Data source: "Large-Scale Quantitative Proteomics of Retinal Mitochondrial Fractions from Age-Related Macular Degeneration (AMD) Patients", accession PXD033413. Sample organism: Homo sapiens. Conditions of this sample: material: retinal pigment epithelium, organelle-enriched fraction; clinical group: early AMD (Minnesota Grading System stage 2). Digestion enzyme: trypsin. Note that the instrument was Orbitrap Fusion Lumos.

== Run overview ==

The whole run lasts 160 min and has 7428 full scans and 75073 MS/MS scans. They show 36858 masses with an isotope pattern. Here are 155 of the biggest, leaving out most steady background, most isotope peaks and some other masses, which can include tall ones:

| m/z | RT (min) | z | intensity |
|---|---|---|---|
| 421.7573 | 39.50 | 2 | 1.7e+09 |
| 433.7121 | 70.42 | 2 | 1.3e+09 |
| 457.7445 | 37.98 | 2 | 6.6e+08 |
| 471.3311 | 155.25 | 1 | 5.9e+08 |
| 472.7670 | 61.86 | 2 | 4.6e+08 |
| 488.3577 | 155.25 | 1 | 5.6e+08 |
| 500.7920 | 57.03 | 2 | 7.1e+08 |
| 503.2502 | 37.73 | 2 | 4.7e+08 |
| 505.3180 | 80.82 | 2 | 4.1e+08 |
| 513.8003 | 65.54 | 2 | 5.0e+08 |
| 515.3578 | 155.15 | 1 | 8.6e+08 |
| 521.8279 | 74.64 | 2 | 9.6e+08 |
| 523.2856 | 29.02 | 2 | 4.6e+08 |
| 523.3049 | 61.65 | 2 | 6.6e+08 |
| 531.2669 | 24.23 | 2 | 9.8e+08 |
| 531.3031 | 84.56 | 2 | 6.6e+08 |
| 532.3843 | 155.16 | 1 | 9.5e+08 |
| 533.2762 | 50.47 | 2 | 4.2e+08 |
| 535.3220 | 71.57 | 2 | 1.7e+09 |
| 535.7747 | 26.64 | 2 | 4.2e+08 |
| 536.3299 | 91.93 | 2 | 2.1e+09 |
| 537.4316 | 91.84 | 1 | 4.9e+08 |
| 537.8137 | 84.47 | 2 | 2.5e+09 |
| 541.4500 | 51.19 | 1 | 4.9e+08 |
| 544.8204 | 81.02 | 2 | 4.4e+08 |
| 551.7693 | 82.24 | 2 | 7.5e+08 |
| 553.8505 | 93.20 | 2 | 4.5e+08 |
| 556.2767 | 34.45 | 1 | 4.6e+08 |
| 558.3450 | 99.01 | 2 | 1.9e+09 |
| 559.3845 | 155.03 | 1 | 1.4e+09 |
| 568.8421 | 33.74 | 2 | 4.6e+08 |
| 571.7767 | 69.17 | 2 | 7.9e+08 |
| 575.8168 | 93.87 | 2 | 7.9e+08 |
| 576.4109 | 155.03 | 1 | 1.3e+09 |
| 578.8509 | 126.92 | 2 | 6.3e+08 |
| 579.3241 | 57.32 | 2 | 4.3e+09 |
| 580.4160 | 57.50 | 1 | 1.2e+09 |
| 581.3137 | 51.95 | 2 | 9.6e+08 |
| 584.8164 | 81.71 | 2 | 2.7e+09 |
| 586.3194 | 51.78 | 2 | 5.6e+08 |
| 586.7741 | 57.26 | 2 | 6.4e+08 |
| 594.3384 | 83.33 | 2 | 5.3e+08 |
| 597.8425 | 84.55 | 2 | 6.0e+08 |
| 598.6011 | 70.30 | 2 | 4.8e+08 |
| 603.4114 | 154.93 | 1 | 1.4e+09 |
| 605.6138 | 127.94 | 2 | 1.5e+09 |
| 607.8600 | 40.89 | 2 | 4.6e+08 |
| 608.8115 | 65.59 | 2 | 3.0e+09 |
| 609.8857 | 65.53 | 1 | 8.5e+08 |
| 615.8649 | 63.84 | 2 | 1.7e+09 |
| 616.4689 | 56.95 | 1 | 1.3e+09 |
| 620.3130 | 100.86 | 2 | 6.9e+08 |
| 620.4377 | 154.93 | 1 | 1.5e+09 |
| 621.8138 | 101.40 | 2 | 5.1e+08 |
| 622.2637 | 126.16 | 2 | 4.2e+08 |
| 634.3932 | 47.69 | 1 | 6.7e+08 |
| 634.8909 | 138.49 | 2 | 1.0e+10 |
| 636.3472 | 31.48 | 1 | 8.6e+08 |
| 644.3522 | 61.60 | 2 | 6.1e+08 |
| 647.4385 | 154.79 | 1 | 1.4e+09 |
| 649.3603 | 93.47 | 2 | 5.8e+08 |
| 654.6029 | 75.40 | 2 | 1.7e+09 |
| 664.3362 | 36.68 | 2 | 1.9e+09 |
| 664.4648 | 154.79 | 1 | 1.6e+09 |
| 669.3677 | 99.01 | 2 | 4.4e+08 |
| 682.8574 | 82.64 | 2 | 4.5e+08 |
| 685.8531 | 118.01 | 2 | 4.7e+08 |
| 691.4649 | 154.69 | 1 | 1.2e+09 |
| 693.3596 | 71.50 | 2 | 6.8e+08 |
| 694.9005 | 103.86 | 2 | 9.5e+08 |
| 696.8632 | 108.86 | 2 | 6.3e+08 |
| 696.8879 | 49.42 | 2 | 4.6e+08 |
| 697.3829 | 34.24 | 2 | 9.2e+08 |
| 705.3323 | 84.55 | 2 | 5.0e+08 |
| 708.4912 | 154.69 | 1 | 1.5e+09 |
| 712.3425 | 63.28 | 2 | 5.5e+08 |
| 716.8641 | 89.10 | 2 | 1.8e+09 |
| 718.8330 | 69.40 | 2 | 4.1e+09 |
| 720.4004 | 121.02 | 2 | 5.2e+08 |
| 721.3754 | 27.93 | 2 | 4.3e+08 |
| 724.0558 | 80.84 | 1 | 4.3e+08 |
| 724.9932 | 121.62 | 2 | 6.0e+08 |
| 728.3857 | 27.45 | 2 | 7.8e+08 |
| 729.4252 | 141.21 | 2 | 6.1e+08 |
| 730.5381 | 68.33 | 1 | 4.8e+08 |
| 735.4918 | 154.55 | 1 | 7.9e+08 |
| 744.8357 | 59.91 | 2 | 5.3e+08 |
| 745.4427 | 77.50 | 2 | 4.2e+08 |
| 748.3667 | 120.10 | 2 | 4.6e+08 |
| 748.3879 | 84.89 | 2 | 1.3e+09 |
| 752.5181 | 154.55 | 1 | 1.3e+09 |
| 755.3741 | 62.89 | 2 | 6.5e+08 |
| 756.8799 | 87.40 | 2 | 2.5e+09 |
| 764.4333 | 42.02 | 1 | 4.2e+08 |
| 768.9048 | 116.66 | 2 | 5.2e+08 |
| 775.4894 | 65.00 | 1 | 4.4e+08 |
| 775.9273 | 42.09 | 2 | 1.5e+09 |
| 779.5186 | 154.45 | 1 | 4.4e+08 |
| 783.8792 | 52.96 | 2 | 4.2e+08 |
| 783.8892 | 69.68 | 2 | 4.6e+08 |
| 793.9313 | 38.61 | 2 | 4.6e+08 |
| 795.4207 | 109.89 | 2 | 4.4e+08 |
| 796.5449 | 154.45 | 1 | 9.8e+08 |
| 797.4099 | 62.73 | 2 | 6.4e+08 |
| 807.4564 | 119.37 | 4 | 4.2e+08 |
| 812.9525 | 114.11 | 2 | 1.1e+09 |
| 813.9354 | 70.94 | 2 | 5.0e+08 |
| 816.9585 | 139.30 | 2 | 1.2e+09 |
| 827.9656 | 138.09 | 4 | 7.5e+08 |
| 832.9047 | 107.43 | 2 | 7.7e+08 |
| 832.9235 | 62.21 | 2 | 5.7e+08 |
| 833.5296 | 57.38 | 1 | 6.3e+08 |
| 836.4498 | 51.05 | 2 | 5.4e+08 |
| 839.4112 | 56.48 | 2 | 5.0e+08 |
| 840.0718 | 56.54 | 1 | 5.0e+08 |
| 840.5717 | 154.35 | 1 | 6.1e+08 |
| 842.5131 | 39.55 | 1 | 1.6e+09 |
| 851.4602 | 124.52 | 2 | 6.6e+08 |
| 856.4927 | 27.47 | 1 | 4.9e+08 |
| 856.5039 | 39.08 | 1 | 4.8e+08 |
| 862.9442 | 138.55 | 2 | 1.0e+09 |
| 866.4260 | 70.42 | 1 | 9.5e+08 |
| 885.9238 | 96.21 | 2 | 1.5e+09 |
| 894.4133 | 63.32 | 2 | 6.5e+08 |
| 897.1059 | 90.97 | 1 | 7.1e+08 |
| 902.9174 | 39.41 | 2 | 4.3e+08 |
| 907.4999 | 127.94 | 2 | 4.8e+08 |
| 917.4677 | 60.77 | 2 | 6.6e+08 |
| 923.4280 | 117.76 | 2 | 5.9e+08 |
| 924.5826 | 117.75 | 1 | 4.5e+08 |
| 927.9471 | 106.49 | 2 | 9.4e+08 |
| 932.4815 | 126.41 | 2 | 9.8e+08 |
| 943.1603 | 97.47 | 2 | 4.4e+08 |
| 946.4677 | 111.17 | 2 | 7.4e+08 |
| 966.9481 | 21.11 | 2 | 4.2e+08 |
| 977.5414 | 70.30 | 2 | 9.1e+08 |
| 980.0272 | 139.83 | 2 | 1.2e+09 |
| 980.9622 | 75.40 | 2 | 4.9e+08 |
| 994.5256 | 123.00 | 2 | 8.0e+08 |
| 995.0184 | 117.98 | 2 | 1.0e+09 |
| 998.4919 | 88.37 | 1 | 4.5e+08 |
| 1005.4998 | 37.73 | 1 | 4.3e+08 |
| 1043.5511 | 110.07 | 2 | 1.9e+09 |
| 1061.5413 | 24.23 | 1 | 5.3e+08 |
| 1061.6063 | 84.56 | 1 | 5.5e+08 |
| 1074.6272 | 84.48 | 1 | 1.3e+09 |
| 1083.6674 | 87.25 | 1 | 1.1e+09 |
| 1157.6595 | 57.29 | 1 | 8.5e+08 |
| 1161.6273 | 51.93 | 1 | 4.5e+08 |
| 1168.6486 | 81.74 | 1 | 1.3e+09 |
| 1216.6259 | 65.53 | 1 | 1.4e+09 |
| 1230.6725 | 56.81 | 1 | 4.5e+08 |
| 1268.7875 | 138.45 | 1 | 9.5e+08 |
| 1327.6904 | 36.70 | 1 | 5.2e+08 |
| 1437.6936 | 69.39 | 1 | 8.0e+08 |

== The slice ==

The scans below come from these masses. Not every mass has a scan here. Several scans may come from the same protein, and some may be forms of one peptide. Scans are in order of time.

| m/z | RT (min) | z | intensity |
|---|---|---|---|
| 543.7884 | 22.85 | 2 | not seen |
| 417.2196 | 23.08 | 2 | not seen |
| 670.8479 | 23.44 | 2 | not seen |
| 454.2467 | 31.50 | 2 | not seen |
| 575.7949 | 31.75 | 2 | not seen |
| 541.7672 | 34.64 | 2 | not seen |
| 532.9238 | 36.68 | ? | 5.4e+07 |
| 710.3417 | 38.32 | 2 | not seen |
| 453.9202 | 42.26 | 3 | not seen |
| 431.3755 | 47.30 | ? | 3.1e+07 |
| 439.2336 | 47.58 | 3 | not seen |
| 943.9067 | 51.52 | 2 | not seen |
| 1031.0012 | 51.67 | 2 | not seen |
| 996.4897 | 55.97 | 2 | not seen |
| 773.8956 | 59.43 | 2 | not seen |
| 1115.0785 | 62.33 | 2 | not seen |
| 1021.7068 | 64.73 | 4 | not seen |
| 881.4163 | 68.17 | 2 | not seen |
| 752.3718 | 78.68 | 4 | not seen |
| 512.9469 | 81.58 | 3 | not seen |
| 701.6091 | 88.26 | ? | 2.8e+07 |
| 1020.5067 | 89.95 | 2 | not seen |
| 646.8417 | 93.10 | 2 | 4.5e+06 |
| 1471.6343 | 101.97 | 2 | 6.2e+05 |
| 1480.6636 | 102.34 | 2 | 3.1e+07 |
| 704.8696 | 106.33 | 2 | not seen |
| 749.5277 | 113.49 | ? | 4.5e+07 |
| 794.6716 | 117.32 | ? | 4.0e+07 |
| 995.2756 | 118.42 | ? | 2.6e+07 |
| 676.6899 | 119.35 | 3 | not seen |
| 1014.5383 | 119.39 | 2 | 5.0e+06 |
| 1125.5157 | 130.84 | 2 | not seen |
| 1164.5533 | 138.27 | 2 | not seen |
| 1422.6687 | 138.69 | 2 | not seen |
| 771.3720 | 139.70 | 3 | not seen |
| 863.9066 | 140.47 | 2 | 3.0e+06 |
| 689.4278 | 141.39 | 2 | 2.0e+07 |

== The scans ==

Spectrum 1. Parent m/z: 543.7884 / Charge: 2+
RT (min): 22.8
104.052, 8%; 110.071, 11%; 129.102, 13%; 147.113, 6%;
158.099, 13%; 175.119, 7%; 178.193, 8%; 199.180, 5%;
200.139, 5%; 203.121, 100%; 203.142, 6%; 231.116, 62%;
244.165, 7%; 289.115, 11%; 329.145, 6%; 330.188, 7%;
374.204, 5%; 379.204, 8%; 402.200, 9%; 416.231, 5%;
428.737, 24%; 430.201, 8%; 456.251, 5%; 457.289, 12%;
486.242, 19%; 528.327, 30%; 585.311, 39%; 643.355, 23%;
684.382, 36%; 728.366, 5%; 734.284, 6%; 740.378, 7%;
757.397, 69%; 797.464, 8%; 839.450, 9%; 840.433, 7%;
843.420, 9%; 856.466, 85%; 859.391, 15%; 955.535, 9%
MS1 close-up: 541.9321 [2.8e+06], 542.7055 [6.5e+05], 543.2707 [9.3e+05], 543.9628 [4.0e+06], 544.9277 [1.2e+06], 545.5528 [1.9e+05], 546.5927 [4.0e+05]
Putative peptide: SSNLVVSHSR with an M+1 precursor [fairly confident, 90%]
Peak annotations:
  175.12 y1
  486.24 y4
  585.31 y5
  684.38 y6
  797.46 y7
  456.25 y8++
  289.12 b3
  402.20 b4
  374.20 a4
  110.07 Imm-H

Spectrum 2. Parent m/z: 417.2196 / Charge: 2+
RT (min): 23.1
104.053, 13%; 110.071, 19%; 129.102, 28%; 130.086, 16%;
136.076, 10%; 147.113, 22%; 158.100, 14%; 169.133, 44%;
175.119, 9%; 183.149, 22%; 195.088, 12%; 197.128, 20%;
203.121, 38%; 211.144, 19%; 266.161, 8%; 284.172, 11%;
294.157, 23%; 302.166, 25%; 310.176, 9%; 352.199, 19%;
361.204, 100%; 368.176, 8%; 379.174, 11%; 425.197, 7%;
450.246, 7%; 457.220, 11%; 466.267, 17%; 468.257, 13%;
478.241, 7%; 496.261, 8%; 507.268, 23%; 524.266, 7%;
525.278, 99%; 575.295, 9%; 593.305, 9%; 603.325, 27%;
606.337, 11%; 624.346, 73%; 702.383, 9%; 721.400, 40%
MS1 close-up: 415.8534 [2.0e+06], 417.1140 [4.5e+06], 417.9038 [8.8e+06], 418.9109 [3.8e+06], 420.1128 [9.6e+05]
Putative peptide: MVHGVYK [confident, 99%]
From: NADH dehydrogenase [ubiquinone] 1 beta subcomplex subunit 6 (NDUFB6, O95139)
Peak annotations:
  147.11 y1
  310.18 y2
  466.27 y4
  603.33 y5
  302.17 y5++
  368.18 b3
  425.20 b4
  524.27 b5
  129.10 y1-H2O
  130.09 y1-NH3
  203.12 a2
  294.16 internal-VHG
  457.22 internal-HGVY
  104.05 Imm-M
  110.07 Imm-H
  136.08 Imm-Y
Probable second peptide in the scan: LPVGPSHK (2+), giving b2 211.14, y2 284.17, y4 468.26, y5 525.28, y6 624.35, y7 721.40

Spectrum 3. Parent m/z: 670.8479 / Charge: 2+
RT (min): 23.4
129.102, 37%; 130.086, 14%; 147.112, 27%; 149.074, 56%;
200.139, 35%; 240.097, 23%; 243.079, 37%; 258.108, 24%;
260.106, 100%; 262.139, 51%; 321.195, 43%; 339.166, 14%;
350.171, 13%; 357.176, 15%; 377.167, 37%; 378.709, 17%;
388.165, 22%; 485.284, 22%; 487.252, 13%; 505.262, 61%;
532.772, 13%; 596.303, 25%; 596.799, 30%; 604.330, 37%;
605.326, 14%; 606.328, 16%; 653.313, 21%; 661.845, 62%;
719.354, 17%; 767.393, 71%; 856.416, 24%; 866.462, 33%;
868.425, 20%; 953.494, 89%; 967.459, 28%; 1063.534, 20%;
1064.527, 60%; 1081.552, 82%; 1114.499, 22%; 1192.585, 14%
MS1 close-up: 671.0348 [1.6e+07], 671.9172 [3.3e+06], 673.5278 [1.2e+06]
Putative peptide: EQVVEDRPVGGR [confident, 99%]
From: Golgi membrane protein 1 (GOLM1, Q8NBJ4)
Peak annotations:
  485.28 y5
  321.20 y6++
  378.71 y7++
  606.33 y11++
  258.11 b2
  357.18 b3
  856.42 b7
  868.43 y8-NH3
  240.10 b2-H2O
  339.17 b3-H2O
  661.85 precursor-H2O++
Probable second peptide in the scan: MQQSVYVKDDK (2+), giving y1 147.11, b2 260.11, y2 262.14, y3 377.17, b3 388.17, y4 505.26, y5 604.33, y6 767.39, y7 866.46, y8 953.49, y9 1081.55

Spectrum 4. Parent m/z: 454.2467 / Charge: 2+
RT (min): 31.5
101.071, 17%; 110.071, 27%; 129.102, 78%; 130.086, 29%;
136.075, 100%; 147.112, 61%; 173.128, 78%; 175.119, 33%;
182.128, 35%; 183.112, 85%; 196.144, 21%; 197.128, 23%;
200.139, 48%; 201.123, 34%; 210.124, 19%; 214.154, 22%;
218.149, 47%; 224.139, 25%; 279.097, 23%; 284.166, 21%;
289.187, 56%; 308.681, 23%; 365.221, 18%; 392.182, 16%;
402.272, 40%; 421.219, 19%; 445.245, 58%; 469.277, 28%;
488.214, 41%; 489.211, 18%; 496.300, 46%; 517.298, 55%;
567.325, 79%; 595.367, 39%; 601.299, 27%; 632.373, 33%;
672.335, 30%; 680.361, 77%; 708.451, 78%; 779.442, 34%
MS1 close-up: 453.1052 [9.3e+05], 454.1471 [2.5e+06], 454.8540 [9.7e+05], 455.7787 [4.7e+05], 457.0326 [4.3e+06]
Putative peptide: QVYDIAAK [confident, 99%]
From: Alkyldihydroxyacetonephosphate synthase, peroxisomal (AGPS, O00116)
Peak annotations:
  147.11 y1
  218.15 y2
  289.19 y3
  402.27 y4
  517.30 y5
  680.36 y6
  129.10 y1-H2O
  130.09 y1-NH3
  201.12 y2-NH3
  210.12 b2-H2O
  488.21 b4-H2O
  601.30 b5-H2O
  672.34 b6-H2O
  101.07 a1
  200.14 a2
  445.25 precursor-H2O++
  279.10 internal-YD
  392.18 internal-YDI
  136.08 Imm-Y

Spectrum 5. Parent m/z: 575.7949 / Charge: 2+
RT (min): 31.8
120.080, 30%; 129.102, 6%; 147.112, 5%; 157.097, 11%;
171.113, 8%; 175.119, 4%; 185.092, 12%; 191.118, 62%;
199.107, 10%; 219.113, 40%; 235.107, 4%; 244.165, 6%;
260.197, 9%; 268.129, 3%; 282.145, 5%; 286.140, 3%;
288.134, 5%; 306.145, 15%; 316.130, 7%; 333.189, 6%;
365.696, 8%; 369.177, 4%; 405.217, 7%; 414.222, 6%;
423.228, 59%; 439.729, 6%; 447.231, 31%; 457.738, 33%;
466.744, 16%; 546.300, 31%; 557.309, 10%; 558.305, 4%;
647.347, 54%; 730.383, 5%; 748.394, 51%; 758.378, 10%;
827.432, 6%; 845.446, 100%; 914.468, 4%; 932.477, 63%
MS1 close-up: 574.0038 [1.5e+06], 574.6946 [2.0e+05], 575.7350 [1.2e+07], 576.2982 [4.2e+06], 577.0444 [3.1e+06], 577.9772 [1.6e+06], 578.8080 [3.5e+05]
Putative peptide: AFSPTTVNTGR [confident, 99%]
From: Protein transport protein Sec61 subunit alpha isoform 1 (SEC61A1, P61619)
Peak annotations:
  175.12 y1
  333.19 y3
  447.23 y4
  546.30 y5
  647.35 y6
  748.39 y7
  845.45 y8
  423.23 y8++
  932.48 y9
  466.74 y9++
  219.11 b2
  306.15 b3
  730.38 y7-H2O
  365.70 y7-H2O++
  827.43 y8-H2O
  414.22 y8-H2O++
  914.47 y9-H2O
  457.74 y9-H2O++
  288.13 b3-H2O
  191.12 a2
  157.10 internal-SP-CO
  171.11 internal-PT-CO
  185.09 internal-SP
  199.11 internal-PT
  235.11 internal-FS
  268.13 internal-SPT-H2O
  286.14 internal-SPT
  120.08 Imm-F

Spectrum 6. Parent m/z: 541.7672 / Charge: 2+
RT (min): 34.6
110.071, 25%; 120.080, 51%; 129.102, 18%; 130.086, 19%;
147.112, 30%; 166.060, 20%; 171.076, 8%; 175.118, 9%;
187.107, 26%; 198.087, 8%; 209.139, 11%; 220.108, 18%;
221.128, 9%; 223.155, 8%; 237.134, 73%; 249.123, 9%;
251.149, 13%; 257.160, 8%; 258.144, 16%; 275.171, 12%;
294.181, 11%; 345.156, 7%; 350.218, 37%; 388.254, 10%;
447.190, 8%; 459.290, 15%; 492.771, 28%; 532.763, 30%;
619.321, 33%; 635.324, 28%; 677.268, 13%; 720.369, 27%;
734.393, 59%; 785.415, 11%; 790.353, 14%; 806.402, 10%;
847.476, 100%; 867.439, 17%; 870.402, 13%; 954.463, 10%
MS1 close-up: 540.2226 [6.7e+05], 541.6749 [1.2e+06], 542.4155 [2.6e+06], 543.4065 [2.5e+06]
Putative peptide: QSFTC[Carbamidomethyl]ALQK [confident, 99%]
From: GRAM domain-containing protein 2B (GRAMD2B, Q96HH9)
Peak annotations:
  147.11 y1
  275.17 y2
  388.25 y3
  459.29 y4
  619.32 y5
  720.37 y6
  867.44 y7
  954.46 y8
  129.10 y1-H2O
  130.09 y1-NH3
  257.16 y2-H2O
  258.14 y2-NH3
  198.09 b2-H2O
  345.16 b3-H2O
  447.19 b4-NH3
  677.27 b6-H2O
  790.35 b7-H2O
  532.76 precursor-H2O++
  120.08 Imm-F
Probable second peptide in the scan: VHLVGQGAFR (2+), giving y1 175.12, b2 237.13, b3 350.22, y6 635.32, y7 734.39, y8 847.48

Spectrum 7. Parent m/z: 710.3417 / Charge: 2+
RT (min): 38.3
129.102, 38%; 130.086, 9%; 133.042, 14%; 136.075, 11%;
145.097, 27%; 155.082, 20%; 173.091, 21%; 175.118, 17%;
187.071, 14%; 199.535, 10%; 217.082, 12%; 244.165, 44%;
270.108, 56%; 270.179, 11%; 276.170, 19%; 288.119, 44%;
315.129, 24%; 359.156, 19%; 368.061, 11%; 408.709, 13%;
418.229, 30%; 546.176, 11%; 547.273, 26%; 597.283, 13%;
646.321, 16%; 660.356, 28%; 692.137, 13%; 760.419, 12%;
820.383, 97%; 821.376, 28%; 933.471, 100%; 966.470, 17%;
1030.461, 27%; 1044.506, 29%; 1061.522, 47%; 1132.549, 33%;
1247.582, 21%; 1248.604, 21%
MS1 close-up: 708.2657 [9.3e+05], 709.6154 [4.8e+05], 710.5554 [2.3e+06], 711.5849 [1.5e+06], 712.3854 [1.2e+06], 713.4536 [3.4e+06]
Putative peptide: ATDAQLC[Carbamidomethyl]LESSPK [confident, 99%]
From: Neurobeachin (NBEA, Q8NFP9) (or a close relative)
Peak annotations:
  244.17 y2
  418.23 y4
  547.27 y5
  660.36 y6
  820.38 y7
  933.47 y8
  1061.52 y9
  1132.55 y10
  1247.58 y11
  173.09 b2
  288.12 b3
  359.16 b4
  129.10 y1-H2O
  130.09 y1-NH3
  1044.51 y9-NH3
  155.08 b2-H2O
  270.11 b3-H2O
  145.10 a2
  187.07 internal-DA
  217.08 internal-TD
  315.13 internal-DAQ
  133.04 Imm-C(cam)

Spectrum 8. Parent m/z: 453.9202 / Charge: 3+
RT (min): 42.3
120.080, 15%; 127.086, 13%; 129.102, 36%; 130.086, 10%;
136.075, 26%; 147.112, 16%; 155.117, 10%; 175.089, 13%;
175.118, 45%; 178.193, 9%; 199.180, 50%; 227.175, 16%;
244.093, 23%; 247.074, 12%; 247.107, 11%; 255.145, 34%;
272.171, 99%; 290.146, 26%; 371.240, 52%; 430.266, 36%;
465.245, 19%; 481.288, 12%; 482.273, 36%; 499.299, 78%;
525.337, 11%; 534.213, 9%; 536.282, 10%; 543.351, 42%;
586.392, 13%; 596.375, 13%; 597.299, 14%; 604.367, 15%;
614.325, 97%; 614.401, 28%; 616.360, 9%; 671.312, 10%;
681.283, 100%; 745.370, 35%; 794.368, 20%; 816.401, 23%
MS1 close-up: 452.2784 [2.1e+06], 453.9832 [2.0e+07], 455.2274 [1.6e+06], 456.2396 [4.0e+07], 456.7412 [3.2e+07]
Putative peptide: no peptide assigned
Part of the spectrum fits: KTTVLAMDQVPR (3+), giving y1 175.12, y2 272.17, y3 371.24, b4 430.27, y4 499.30, b5 543.35, y5 614.33, y6 745.37, y7 816.40

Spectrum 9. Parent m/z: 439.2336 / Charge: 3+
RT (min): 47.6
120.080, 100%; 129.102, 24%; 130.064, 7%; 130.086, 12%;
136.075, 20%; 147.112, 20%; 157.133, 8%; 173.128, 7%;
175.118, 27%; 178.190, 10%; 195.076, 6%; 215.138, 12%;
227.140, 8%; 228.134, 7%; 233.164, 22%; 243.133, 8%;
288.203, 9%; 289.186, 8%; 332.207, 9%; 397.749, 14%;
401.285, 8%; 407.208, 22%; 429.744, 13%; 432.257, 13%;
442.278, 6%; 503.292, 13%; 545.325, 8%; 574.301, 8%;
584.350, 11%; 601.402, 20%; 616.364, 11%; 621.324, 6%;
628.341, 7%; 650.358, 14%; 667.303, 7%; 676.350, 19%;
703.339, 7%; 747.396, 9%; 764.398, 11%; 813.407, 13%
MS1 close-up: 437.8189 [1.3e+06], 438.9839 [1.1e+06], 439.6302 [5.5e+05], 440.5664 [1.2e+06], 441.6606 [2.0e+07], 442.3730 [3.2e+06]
Putative peptide: FLEIHGETIEK [fairly confident, 90%]
From: Ganglioside-induced differentiation-associated protein 2 (GDAP2, Q9NXN4)
Peak annotations:
  147.11 y1
  676.35 y6
  813.41 y7
  407.21 y7++
  129.10 y1-H2O
  130.09 y1-NH3
  233.16 a2
  120.08 Imm-F

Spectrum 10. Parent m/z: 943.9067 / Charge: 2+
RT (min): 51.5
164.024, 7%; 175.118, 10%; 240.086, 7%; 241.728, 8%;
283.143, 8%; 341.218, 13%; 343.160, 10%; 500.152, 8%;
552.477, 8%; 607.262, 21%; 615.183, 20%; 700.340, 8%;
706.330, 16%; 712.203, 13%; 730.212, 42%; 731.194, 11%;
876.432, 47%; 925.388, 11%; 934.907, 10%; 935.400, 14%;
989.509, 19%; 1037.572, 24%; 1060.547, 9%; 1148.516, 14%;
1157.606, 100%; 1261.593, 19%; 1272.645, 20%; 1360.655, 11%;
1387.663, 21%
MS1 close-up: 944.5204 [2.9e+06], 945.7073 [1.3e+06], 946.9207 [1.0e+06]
Putative peptide: C[Carbamidomethyl]DSHDDPALGLVSGQC[Carbamidomethyl]R [confident, 99%]
From: Laminin subunit beta-2 (LAMB2, P55268)
Peak annotations:
  175.12 y1
  607.26 y5
  706.33 y6
  876.43 y8
  989.51 y9
  1060.55 y10
  1157.61 y11
  1272.65 y12
  1387.66 y13
  500.15 b4
  615.18 b5
  730.21 b6
  712.20 b6-H2O
  934.91 precursor-H2O++
  935.40 precursor-NH3++

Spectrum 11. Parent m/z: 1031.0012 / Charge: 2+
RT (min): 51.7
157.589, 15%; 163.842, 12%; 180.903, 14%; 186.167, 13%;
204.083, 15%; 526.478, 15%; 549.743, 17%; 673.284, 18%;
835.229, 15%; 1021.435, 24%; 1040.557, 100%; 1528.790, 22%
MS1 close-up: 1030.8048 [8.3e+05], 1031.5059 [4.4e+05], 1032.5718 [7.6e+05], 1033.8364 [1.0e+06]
Putative peptide: SDSDKSSSQVPPILQETDK [tentative, 60%]
From: Protein LYRIC (MTDH, Q86UE4), if the peptide is right
Peak annotations:
  1040.56 y9
  1528.79 y14
  1021.44 b10

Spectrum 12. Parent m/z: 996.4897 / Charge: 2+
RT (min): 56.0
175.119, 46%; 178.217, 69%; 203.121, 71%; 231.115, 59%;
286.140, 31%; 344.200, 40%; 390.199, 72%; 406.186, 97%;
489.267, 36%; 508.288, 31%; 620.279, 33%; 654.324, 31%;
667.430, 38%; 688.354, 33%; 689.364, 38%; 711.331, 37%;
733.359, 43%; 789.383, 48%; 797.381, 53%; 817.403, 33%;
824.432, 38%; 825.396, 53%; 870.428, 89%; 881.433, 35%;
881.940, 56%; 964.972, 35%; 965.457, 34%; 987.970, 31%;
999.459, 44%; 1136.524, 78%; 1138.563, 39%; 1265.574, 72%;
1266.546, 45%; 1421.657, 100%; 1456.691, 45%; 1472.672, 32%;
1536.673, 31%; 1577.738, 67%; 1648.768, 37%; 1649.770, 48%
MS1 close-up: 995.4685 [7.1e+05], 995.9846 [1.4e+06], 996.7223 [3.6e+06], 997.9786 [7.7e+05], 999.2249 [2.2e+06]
Putative peptide: MVLAGVGVEHEHLVDC[Carbamidomethyl]AR [confident, 99%]
From: Mitochondrial-processing peptidase subunit alpha (PMPCA, Q10713)
Peak annotations:
  175.12 y1
  406.19 y3
  620.28 y5
  733.36 y6
  870.43 y7
  999.46 y8
  1136.52 y9
  1265.57 y10
  1421.66 y12
  711.33 y12++
  1577.74 y14
  789.38 y14++
  1648.77 y15
  881.43 y16++
  231.12 b2
  344.20 b3
  203.12 a2
  987.97 precursor-NH3++
  286.14 internal-GVE
  881.94 y16++ isotope
  1649.77 y15 isotope

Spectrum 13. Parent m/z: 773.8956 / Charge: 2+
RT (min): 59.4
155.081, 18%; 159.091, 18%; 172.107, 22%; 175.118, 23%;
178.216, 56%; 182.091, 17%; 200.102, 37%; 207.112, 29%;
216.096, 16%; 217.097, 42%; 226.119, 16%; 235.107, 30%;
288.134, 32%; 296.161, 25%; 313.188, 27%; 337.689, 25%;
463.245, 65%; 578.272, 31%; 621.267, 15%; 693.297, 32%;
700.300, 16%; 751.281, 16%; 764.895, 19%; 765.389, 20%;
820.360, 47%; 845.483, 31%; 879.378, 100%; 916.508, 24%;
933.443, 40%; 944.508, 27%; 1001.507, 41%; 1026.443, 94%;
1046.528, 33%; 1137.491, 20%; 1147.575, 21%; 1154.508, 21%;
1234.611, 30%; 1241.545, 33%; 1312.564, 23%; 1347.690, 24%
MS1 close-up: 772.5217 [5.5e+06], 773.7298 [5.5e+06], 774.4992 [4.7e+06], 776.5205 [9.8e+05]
Putative peptide: QALSTLLC[Carbamidomethyl]EQQQK [confident, 99%]
From: Solute carrier family 38 member 10 (SLC38A10, Q9HBR0)
Peak annotations:
  820.36 y6
  933.44 y7
  1046.53 y8
  1147.58 y9
  1234.61 y10
  1347.69 y11
  200.10 b2
  313.19 b3
  182.09 b2-H2O
  296.16 b3-NH3
  172.11 a2
  764.90 precursor-H2O++
  765.39 precursor-NH3++
Probable second peptide in the scan: FSASQFWDDC[Carbamidomethyl]RK (2+), giving b2 235.11, y3 463.25, y4 578.27, y5 693.30, y6 879.38, y7 1026.44, y8 1154.51, y10 1312.56

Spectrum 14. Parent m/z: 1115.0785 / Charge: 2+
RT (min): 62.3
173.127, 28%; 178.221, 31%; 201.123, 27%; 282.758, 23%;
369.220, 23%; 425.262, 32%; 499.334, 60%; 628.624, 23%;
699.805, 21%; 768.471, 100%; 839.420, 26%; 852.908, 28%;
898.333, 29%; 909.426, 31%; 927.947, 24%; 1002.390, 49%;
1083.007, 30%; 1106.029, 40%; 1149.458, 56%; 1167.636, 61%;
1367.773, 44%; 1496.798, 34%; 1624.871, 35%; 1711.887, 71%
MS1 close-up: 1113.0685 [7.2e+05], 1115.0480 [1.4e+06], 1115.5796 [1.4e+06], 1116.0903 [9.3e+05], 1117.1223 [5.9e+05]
Putative peptide: SLMSVSGAETVNGEVPATPVKR [fairly confident, 90%]
From: RELT-like protein 1 (RELL1, Q8IUW5)
Peak annotations:
  499.33 y4
  768.47 y7
  1167.64 y11
  1367.77 y13
  1496.80 y14
  1624.87 y16
  1711.89 y17
  201.12 b2
  173.13 a2

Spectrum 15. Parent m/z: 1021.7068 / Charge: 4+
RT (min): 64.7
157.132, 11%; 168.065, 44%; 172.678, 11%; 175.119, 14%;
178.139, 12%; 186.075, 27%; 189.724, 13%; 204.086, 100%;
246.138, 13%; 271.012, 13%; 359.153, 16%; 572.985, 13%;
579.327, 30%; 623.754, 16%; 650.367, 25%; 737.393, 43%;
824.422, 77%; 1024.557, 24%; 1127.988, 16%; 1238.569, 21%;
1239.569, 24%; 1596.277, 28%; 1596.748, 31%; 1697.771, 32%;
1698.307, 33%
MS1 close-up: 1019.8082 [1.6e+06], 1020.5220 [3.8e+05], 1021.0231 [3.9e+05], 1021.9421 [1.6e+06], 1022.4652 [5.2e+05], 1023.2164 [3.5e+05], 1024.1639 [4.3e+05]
Putative peptide: unknown

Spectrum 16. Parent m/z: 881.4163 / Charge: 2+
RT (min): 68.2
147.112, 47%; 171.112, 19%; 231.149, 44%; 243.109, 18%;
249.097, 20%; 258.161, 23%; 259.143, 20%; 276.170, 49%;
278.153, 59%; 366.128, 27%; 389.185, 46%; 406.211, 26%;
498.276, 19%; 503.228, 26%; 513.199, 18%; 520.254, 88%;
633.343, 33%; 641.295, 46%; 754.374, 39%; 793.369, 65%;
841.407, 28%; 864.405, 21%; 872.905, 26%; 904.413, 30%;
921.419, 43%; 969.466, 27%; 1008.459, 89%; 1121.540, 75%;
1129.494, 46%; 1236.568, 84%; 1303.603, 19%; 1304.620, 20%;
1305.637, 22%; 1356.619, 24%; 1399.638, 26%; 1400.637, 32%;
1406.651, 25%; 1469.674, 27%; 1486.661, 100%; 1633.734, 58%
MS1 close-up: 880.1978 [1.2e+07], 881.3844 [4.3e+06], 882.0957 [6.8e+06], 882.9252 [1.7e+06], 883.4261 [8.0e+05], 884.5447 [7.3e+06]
Putative peptide: KFSYDLSQC[Carbamidomethyl]INQMK [confident, 99%]
From: Golgi membrane protein 1 (GOLM1, Q8NBJ4)
Peak annotations:
  147.11 y1
  278.15 y2
  406.21 y3
  520.25 y4
  633.34 y5
  793.37 y6
  921.42 y7
  1008.46 y8
  1121.54 y9
  1236.57 y10
  1399.64 y11
  1486.66 y12
  1633.73 y13
  276.17 b2
  641.30 b5
  754.37 b6
  841.41 b7
  969.47 b8
  1129.49 b9
  1356.62 b11
  389.19 y3-NH3
  503.23 y4-NH3
  258.16 b2-H2O
  259.14 b2-NH3
  872.91 precursor-NH3++
  243.11 internal-NQ
  366.13 internal-SYD
  513.20 internal-FSYD
  1400.64 y11 isotope

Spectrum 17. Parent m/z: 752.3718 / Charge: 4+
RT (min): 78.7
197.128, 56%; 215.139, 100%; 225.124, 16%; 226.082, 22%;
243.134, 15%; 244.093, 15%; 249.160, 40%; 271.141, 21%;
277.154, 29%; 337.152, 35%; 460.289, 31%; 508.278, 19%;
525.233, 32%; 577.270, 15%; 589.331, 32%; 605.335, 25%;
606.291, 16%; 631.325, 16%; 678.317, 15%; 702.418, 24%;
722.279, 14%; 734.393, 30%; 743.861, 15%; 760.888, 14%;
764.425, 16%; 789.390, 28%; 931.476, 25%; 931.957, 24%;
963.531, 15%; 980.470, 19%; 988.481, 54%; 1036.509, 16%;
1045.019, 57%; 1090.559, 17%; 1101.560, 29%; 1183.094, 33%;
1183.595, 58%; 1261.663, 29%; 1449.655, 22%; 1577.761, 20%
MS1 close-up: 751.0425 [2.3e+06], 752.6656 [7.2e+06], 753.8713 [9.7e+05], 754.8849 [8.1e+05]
Putative peptide: EIENGVYLINGQVKDEDC[Carbamidomethyl]DLLEGQKK [fairly confident, 90%]
From: Protein odr-4 homolog (ODR4, Q5SWX8)
Peak annotations:
  460.29 y4
  589.33 y5
  702.42 y6
  1090.56 y9
  1449.66 y12
  1577.76 y13
  988.48 y17++
  1045.02 y18++
  1101.56 y19++
  1183.09 y20++
  243.13 b2
  1036.51 y18-NH3++
  225.12 b2-H2O
  525.23 b5-H2O
  215.14 a2
  226.08 internal-EN-H2O
  244.09 internal-EN
  249.16 internal-YL-CO
  271.14 internal-NGV
  277.15 internal-YL
  1183.60 y20++ isotope

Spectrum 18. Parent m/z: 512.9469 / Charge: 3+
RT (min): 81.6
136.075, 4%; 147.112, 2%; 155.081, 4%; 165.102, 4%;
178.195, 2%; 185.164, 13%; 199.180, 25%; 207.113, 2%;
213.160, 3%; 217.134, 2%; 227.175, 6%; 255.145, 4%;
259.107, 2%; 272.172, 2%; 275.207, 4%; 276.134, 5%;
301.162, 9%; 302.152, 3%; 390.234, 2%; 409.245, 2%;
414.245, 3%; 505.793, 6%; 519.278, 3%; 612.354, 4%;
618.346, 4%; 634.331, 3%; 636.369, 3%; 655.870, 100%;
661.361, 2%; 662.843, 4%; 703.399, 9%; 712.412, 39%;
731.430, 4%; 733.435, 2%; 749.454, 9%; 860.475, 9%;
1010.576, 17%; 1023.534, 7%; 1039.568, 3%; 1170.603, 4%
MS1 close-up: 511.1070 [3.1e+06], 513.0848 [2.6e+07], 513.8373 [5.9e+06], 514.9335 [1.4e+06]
Putative peptide: VIGPFYEIVEDKK [confident, 99%]
From: Acyl-CoA-binding domain-containing protein 5 (ACBD5, Q5T8D3)
Peak annotations:
  147.11 y1
  275.21 y2
  390.23 y3
  519.28 y4
  618.35 y5
  731.43 y6
  860.48 y7
  1023.53 y8
  1170.60 y9
  634.33 y10++
  662.84 y11++
  213.16 b2
  301.16 y5-NH3++
  185.16 a2
  302.15 internal-GPF
  136.08 Imm-Y

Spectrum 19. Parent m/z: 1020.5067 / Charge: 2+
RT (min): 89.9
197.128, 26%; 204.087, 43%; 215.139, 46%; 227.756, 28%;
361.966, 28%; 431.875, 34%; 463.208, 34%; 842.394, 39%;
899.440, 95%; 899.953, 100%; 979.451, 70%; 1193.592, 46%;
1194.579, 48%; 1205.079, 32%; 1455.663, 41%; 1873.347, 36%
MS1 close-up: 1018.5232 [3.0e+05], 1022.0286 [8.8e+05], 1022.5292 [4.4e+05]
Putative peptide: EIPVFNFTIHEIHC[Carbamidomethyl]QR [fairly confident, 90%]
From: TRAF-type zinc finger domain-containing protein 1 (TRAFD1, O14545)
Peak annotations:
  463.21 y3
  842.39 y6
  979.45 y7
  1193.59 y9
  899.44 y14++
  215.14 a2
  197.13 internal-PV

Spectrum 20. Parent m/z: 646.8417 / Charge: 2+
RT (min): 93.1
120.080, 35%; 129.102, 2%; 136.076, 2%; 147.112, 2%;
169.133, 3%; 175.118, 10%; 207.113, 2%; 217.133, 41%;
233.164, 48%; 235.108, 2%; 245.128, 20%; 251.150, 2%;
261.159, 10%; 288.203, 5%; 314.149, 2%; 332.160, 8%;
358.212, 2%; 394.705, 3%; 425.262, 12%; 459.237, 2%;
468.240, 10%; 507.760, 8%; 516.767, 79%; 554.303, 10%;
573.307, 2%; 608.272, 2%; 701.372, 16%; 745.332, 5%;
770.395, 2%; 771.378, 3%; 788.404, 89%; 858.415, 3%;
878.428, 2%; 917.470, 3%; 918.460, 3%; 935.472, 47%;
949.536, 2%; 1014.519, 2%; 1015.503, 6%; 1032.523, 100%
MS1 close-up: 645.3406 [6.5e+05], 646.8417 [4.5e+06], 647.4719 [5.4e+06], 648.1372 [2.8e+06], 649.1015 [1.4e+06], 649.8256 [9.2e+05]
Putative peptide: FLPFSFEHIR [confident, 99%]
From: V-type proton ATPase 116 kDa subunit a 1 (ATP6V0A1, Q93050)
Peak annotations:
  175.12 y1
  288.20 y2
  425.26 y3
  554.30 y4
  701.37 y5
  788.40 y6
  394.71 y6++
  935.47 y7
  468.24 y7++
  1032.52 y8
  516.77 y8++
  573.31 y9++
  261.16 b2
  358.21 b3
  770.40 y6-H2O
  771.38 y6-NH3
  917.47 y7-H2O
  459.24 y7-H2O++
  1014.52 y8-H2O
  1015.50 y8-NH3
  507.76 y8-H2O++
  233.16 a2
  207.11 internal-FS-CO
  217.13 internal-PF-CO
  235.11 internal-FS
  245.13 internal-PF
  251.15 internal-HI
  314.15 internal-PFS-H2O
  332.16 internal-PFS
  608.27 internal-PFSFE
  745.33 internal-PFSFEH
  120.08 Imm-F

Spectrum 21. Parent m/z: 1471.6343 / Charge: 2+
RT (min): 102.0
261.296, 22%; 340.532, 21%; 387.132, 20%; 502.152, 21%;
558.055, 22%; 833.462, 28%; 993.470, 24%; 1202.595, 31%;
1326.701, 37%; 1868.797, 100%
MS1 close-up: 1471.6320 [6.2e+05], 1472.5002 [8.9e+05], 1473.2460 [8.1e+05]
Putative peptide: C[Carbamidomethyl]PEDVSSSVLPSGDLMC[Carbamidomethyl]DC[Carbamidomethyl]PQGYQLK [tentative, 60%]
From: Sortilin-related receptor (SORL1, Q92673), if the peptide is right
Peak annotations:
  833.46 y7
  993.47 y8
  1868.80 y16
  387.13 b3
  502.15 b4

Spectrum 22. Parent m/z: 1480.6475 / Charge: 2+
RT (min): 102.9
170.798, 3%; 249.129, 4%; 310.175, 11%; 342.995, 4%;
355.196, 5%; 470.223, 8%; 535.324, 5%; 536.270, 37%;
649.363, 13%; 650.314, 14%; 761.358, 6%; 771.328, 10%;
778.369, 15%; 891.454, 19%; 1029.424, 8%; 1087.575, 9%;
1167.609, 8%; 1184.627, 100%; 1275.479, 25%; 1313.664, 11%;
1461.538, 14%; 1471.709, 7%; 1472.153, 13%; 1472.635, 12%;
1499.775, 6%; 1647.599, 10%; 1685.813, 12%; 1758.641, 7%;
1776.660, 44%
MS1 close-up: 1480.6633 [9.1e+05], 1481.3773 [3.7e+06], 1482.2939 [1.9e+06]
Putative peptide: KPEDWDEEMDGEWEPPVIQNPEYK [confident, 99%]
From: Calreticulin (CALR, P27797)
Peak annotations:
  310.18 y2
  536.27 y4
  650.31 y5
  778.37 y6
  891.45 y7
  1087.58 y9
  1184.63 y10
  1313.66 y11
  1685.81 y14
  355.20 b3
  470.22 b4
  771.33 b6
  1275.48 b10
  1461.54 b12
  1776.66 b14
  1167.61 y10-NH3
  1758.64 b14-H2O
  535.32 internal-PPVIQ
  649.36 internal-PPVIQN

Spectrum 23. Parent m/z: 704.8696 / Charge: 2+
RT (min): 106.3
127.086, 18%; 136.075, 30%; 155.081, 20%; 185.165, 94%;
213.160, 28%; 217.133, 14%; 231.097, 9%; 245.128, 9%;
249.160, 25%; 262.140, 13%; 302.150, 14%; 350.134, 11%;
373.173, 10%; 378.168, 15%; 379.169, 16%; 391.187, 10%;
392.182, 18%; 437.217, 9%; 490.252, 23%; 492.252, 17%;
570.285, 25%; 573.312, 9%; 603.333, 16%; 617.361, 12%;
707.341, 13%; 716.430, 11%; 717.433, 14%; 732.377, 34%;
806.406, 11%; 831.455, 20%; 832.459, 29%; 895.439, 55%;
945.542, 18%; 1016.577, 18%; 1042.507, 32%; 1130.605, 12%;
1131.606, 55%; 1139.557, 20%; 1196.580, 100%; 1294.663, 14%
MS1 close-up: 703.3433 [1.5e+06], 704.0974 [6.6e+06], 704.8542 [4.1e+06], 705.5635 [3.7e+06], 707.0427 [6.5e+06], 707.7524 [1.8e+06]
Relative to scan 18, this peptide measures about 128.09 Da lighter. Recurring here: that scan's b2. Moved by the same mass: scan 18's y3 to 262.14 (y2 here), y5 to 490.25 (y4 here), y6 to 603.33 (y5 here), y7 to 732.38 (y6 here), y8 to 895.44 (y7 here).
Putative peptide: VIGPFYEIVEDK [confident, 99%]
From: Acyl-CoA-binding domain-containing protein 5 (ACBD5, Q5T8D3)
Peak annotations:
  262.14 y2
  490.25 y4
  603.33 y5
  732.38 y6
  895.44 y7
  1042.51 y8
  1139.56 y9
  570.29 y9++
  1196.58 y10
  213.16 b2
  806.41 b7
  373.17 y3-H2O
  185.17 a2
  127.09 internal-GP-CO
  155.08 internal-GP
  217.13 internal-PF-CO
  245.13 internal-PF
  302.15 internal-GPF
  136.08 Imm-Y

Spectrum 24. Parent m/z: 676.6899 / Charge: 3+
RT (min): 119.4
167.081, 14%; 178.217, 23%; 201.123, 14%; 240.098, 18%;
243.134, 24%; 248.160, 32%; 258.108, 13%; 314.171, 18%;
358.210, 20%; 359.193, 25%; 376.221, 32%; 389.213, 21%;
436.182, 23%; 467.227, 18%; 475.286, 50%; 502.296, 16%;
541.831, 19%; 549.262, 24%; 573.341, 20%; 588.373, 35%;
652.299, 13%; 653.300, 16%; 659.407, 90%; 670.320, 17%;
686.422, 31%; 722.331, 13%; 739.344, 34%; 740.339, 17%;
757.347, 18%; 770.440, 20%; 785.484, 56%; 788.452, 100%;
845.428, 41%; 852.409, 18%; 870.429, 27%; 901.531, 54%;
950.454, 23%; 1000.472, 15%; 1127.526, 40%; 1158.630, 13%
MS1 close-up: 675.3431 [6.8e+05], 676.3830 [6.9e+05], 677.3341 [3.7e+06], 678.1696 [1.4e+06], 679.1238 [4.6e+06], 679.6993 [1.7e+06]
Putative peptide: EGLGQGQSLEQLEALVQTK [confident, 99%]
From: Homer protein homolog 3 (HOMER3, Q9NSC5)
Peak annotations:
  248.16 y2
  376.22 y3
  475.29 y4
  588.37 y5
  659.41 y6
  788.45 y7
  901.53 y8
  1158.63 y10
  670.32 b7
  757.35 b8
  870.43 b9
  1127.53 b11
  358.21 y3-H2O
  359.19 y3-NH3
  770.44 y7-H2O
  467.23 b5-H2O
  652.30 b7-H2O
  739.34 b8-H2O
  852.41 b9-H2O
  201.12 internal-SL
  240.10 internal-EQ-H2O
  243.13 internal-LE
  258.11 internal-EQ
  314.17 internal-LEA

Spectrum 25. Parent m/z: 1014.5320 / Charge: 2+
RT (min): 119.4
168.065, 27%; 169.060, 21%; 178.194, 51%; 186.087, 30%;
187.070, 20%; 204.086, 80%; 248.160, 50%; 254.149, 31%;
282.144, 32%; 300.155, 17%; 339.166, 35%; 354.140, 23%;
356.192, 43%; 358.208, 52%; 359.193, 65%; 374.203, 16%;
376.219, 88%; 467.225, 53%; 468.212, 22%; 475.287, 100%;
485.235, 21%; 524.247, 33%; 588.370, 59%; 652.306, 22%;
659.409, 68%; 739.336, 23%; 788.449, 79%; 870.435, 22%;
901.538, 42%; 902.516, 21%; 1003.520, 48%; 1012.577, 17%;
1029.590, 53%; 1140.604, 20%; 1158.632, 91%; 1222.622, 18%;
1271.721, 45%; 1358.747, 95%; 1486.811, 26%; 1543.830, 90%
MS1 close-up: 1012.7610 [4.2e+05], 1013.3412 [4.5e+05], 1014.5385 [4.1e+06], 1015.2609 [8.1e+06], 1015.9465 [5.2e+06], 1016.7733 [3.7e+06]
The same neutral mass as scan 24, at another charge and at about the same time. Shared peaks include that scan's y2, y3, y4, y5, y6, y7, y8 and y10.
Putative peptide: EGLGQGQSLEQLEALVQTK [confident, 99%]
From: Homer protein homolog 3 (HOMER3, Q9NSC5)
Peak annotations:
  248.16 y2
  376.22 y3
  475.29 y4
  588.37 y5
  659.41 y6
  788.45 y7
  901.54 y8
  1029.59 y9
  1158.63 y10
  1271.72 y11
  1358.75 y12
  1486.81 y13
  1543.83 y14
  187.07 b2
  300.16 b3
  485.24 b5
  870.44 b9
  358.21 y3-H2O
  359.19 y3-NH3
  1012.58 y9-NH3
  169.06 b2-H2O
  282.14 b3-H2O
  339.17 b4-H2O
  467.23 b5-H2O
  468.21 b5-NH3
  524.25 b6-H2O
  652.31 b7-H2O
  739.34 b8-H2O
  186.09 internal-GQ
  356.19 internal-GLGQ

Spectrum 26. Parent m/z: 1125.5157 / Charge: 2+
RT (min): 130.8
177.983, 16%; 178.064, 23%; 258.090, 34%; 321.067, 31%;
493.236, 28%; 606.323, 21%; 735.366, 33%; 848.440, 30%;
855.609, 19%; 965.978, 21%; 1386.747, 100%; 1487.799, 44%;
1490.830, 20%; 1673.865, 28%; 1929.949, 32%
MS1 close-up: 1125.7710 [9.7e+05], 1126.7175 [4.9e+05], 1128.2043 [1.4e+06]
Putative peptide: C[Carbamidomethyl]C[Carbamidomethyl]PC[Carbamidomethyl]GQTPLSQLLELGSSSR [fairly confident, 90%]
From: Transcriptional repressor NF-X1 (NFX1, Q12986)
Peak annotations:
  493.24 y5
  606.32 y6
  735.37 y7
  848.44 y8
  1386.75 y13
  1487.80 y14
  1929.95 y18
  321.07 b2
  258.09 internal-C[Carbamidomethyl]P

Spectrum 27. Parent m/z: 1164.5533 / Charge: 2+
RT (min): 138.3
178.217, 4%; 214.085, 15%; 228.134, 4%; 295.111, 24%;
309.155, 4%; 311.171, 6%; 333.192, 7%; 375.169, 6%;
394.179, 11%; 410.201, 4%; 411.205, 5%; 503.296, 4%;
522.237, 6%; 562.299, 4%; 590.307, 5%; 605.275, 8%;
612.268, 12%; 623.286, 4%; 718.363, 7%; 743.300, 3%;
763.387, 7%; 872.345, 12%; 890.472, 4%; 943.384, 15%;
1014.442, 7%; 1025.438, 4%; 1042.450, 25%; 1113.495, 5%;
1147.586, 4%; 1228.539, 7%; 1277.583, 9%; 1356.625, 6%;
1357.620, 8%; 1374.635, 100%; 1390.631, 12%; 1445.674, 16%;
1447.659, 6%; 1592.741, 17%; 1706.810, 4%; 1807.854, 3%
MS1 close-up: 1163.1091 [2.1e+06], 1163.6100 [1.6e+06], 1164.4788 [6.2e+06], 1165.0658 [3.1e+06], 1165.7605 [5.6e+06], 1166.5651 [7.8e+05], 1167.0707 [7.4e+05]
Putative peptide: FM[Oxidation]VQTIFAPPNTSDMEAVWK [confident, 99%]
From: Vesicle-associated membrane protein-associated protein A (VAPA, Q9P0L0)
Peak annotations:
  333.19 y2
  503.30 y4
  763.39 y6
  1277.58 y11
  1374.64 y12
  1445.67 y13
  1592.74 y14
  295.11 b2
  394.18 b3
  522.24 b4
  623.29 b5
  1356.63 y12-H2O
  1357.62 y12-NH3
  605.28 b5-H2O
  718.36 b6-H2O
  890.47 b8-CH4SO
  228.13 internal-VQ
  309.16 internal-PPN
  375.17 internal-M[Oxidation]VQ
  410.20 internal-PPNT

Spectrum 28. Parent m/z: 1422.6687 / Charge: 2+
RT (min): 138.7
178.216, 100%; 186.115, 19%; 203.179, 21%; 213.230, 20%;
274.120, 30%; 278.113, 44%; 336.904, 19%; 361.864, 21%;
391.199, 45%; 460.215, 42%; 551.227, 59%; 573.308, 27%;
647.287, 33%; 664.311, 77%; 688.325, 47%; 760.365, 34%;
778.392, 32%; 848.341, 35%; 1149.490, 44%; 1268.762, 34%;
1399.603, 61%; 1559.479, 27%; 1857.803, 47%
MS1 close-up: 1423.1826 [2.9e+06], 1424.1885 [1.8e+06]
Putative peptide: YNLC[Carbamidomethyl]IIPIGGGTSVSYGLMC[Carbamidomethyl]PADETR [fairly confident, 90%]
From: Alkyldihydroxyacetonephosphate synthase, peroxisomal (AGPS, O00116)
Peak annotations:
  688.33 y6
  1149.49 y10
  1399.60 y12
  1857.80 y18
  278.11 b2
  391.20 b3
  551.23 b4
  664.31 b5
  647.29 b5-NH3
  760.37 b6-NH3
  274.12 internal-LC[Carbamidomethyl]

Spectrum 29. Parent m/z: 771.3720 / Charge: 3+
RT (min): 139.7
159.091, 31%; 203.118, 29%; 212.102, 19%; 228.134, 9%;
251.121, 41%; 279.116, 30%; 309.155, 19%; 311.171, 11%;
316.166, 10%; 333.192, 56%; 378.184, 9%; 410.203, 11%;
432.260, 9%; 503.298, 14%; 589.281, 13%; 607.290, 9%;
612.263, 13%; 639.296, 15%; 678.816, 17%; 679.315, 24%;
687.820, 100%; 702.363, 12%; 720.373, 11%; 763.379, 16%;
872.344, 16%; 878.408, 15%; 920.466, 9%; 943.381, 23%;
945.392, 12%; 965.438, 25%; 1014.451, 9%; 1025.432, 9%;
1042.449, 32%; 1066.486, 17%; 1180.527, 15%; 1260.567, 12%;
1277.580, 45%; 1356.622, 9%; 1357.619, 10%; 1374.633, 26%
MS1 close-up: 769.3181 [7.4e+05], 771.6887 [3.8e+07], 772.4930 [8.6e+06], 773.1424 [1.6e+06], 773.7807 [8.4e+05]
Against scan 27, the neutral mass is about 16.00 Da lighter. The peaks in common include that scan's y2, y4, y6, y11 and y12. Moved by the same mass: scan 27's b2 to 279.12, b3 to 378.18, b5 to 607.29.
Putative peptide: FMVQTIFAPPNTSDMEAVWK [confident, 99%]
From: Vesicle-associated membrane protein-associated protein A (VAPA, Q9P0L0)
Peak annotations:
  333.19 y2
  432.26 y3
  503.30 y4
  763.38 y6
  878.41 y7
  965.44 y8
  1066.49 y9
  1180.53 y10
  1277.58 y11
  639.30 y11++
  1374.63 y12
  687.82 y12++
  279.12 b2
  378.18 b3
  607.29 b5
  720.37 b6
  316.17 y2-NH3
  1356.62 y12-H2O
  1357.62 y12-NH3
  678.82 y12-H2O++
  589.28 b5-H2O
  702.36 b6-H2O
  920.47 b8-H2O
  251.12 a2
  212.10 internal-PN
  228.13 internal-VQ
  309.16 internal-PPN
  410.20 internal-PPNT
  612.26 internal-PPNTSD
  159.09 Imm-W
  679.32 y12-H2O++ isotope

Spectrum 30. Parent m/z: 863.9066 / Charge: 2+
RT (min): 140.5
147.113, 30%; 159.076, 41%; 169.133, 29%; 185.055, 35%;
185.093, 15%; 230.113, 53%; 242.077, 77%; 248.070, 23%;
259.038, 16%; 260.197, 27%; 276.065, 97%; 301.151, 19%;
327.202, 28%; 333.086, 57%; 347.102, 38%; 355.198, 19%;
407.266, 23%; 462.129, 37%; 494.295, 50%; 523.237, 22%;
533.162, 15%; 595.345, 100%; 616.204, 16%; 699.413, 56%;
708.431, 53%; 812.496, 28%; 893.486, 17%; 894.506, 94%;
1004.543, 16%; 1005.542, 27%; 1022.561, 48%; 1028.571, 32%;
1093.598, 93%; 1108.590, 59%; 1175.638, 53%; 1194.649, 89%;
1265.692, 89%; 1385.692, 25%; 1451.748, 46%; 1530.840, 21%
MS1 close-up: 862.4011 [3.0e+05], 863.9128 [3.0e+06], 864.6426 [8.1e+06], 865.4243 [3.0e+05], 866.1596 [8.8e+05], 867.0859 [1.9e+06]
Putative peptide: DC[Carbamidomethyl]GEATAQWITSFLK [confident, 99%]
From: Mitochondrial amidoxime-reducing component 1 (MTARC1, Q5VT66)
Peak annotations:
  147.11 y1
  260.20 y2
  407.27 y3
  494.30 y4
  595.35 y5
  708.43 y6
  894.51 y7
  1022.56 y8
  1093.60 y9
  1194.65 y10
  1265.69 y11
  1451.75 y13
  276.07 b2
  333.09 b3
  462.13 b4
  533.16 b5
  1004.54 y8-H2O
  1005.54 y8-NH3
  616.20 b6-H2O
  248.07 a2
  301.15 internal-TAQ
  347.10 internal-C[Carbamidomethyl]GE
Probable second peptide in the scan: SAAIYNPVIYIMMNK (2+), giving b2 159.08, b3 230.11, y4 523.24, y9 1108.59, y11 1385.69

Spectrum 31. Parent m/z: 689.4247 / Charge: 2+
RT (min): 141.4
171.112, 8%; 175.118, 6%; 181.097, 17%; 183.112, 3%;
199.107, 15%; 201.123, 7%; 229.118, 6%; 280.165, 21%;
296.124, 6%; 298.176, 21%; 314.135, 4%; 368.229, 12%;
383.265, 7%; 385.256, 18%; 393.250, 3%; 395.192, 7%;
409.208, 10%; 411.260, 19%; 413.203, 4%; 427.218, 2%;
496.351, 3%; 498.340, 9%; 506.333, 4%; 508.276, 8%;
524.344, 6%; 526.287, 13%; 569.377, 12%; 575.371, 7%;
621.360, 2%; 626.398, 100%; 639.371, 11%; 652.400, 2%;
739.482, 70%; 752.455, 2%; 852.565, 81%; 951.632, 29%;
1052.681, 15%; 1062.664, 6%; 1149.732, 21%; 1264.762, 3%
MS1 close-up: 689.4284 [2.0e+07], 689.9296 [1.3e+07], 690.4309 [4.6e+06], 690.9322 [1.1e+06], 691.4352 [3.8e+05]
Putative peptide: IDPTVLLGALPLR [confident, 99%]
From: Phosphatidylglycerophosphatase and protein-tyrosine phosphatase 1 (PTPMT1, Q8WUK0)
Peak annotations:
  175.12 y1
  385.26 y3
  498.34 y4
  569.38 y5
  626.40 y6
  739.48 y7
  852.57 y8
  951.63 y9
  1052.68 y10
  1149.73 y11
  575.37 y11++
  1264.76 y12
  229.12 b2
  427.22 b4
  526.29 b5
  639.37 b6
  752.46 b7
  368.23 y3-NH3
  409.21 b4-H2O
  508.28 b5-H2O
  621.36 b6-H2O
  201.12 a2
  298.18 a3
  171.11 internal-LG
  181.10 internal-PT-H2O
  199.11 internal-PT
  296.12 internal-DPT-H2O
  314.14 internal-DPT
  383.27 internal-VLLG
  411.26 internal-PTVL
  413.20 internal-DPTV
  524.34 internal-PTVLL

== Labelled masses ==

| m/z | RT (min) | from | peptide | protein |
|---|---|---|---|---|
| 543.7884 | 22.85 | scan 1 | SSNLVVSHSR with an M+1 precursor | - |
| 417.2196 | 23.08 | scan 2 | MVHGVYK | NDUFB6 |
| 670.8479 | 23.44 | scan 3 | EQVVEDRPVGGR | GOLM1 |
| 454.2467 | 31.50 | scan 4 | QVYDIAAK | AGPS |
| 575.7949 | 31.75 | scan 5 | AFSPTTVNTGR | SEC61A1 |
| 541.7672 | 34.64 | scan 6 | QSFTC[Carbamidomethyl]ALQK | GRAMD2B |
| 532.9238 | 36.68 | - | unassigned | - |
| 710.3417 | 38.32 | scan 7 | ATDAQLC[Carbamidomethyl]LESSPK | NBEA (or a close relative) |
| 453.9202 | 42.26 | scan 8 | unassigned | - |
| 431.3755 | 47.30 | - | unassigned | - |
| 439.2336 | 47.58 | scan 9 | FLEIHGETIEK | GDAP2 |
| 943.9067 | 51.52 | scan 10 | C[Carbamidomethyl]DSHDDPALGLVSGQC[Carbamidomethyl]R | LAMB2 |
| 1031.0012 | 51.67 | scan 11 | SDSDKSSSQVPPILQETDK (uncertain) | MTDH, if the peptide is right |
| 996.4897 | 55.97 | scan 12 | MVLAGVGVEHEHLVDC[Carbamidomethyl]AR | PMPCA |
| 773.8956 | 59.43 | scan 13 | QALSTLLC[Carbamidomethyl]EQQQK | SLC38A10 |
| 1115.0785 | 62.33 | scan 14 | SLMSVSGAETVNGEVPATPVKR | RELL1 |
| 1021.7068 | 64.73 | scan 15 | unassigned | - |
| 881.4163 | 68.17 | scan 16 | KFSYDLSQC[Carbamidomethyl]INQMK | GOLM1 |
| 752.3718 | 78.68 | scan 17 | EIENGVYLINGQVKDEDC[Carbamidomethyl]DLLEGQKK | ODR4 |
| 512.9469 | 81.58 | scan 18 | VIGPFYEIVEDKK | ACBD5 |
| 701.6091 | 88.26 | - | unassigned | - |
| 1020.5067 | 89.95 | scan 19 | EIPVFNFTIHEIHC[Carbamidomethyl]QR | TRAFD1 |
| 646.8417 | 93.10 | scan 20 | FLPFSFEHIR | ATP6V0A1 |
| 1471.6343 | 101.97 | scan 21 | C[Carbamidomethyl]PEDVSSSVLPSGDLMC[Carbamidomethyl]DC[Carbamidomethyl]PQGYQLK (uncertain) | SORL1, if the peptide is right |
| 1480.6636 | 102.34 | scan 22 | KPEDWDEEMDGEWEPPVIQNPEYK | CALR |
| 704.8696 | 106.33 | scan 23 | VIGPFYEIVEDK | ACBD5 |
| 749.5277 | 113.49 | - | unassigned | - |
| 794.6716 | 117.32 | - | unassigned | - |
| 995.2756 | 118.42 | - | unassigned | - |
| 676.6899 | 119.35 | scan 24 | EGLGQGQSLEQLEALVQTK | HOMER3 |
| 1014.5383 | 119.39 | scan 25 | EGLGQGQSLEQLEALVQTK | HOMER3 |
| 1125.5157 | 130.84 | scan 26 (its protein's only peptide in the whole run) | C[Carbamidomethyl]C[Carbamidomethyl]PC[Carbamidomethyl]GQTPLSQLLELGSSSR | NFX1 (rests on one peptide) |
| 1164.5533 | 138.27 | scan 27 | FM[Oxidation]VQTIFAPPNTSDMEAVWK | VAPA |
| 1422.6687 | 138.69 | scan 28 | YNLC[Carbamidomethyl]IIPIGGGTSVSYGLMC[Carbamidomethyl]PADETR | AGPS |
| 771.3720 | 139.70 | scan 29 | FMVQTIFAPPNTSDMEAVWK | VAPA |
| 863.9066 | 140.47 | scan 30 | DC[Carbamidomethyl]GEATAQWITSFLK | MTARC1 |
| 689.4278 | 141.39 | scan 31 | IDPTVLLGALPLR | PTPMT1 |

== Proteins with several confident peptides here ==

- Scans 3 and 16: 2 peptides of Golgi membrane protein 1 (GOLM1, Q8NBJ4). These scans cover residues 151-164 and 277-288 of its 401 residues.
- Scans 4 and 28: 2 peptides of Alkyldihydroxyacetonephosphate synthase, peroxisomal (AGPS, O00116). These scans cover residues 228-253 and 483-490 of its 658 residues.
- Scans 18 and 23: 2 peptides of Acyl-CoA-binding domain-containing protein 5 (ACBD5, Q5T8D3). These scans cover residues 140-152 of its 534 residues.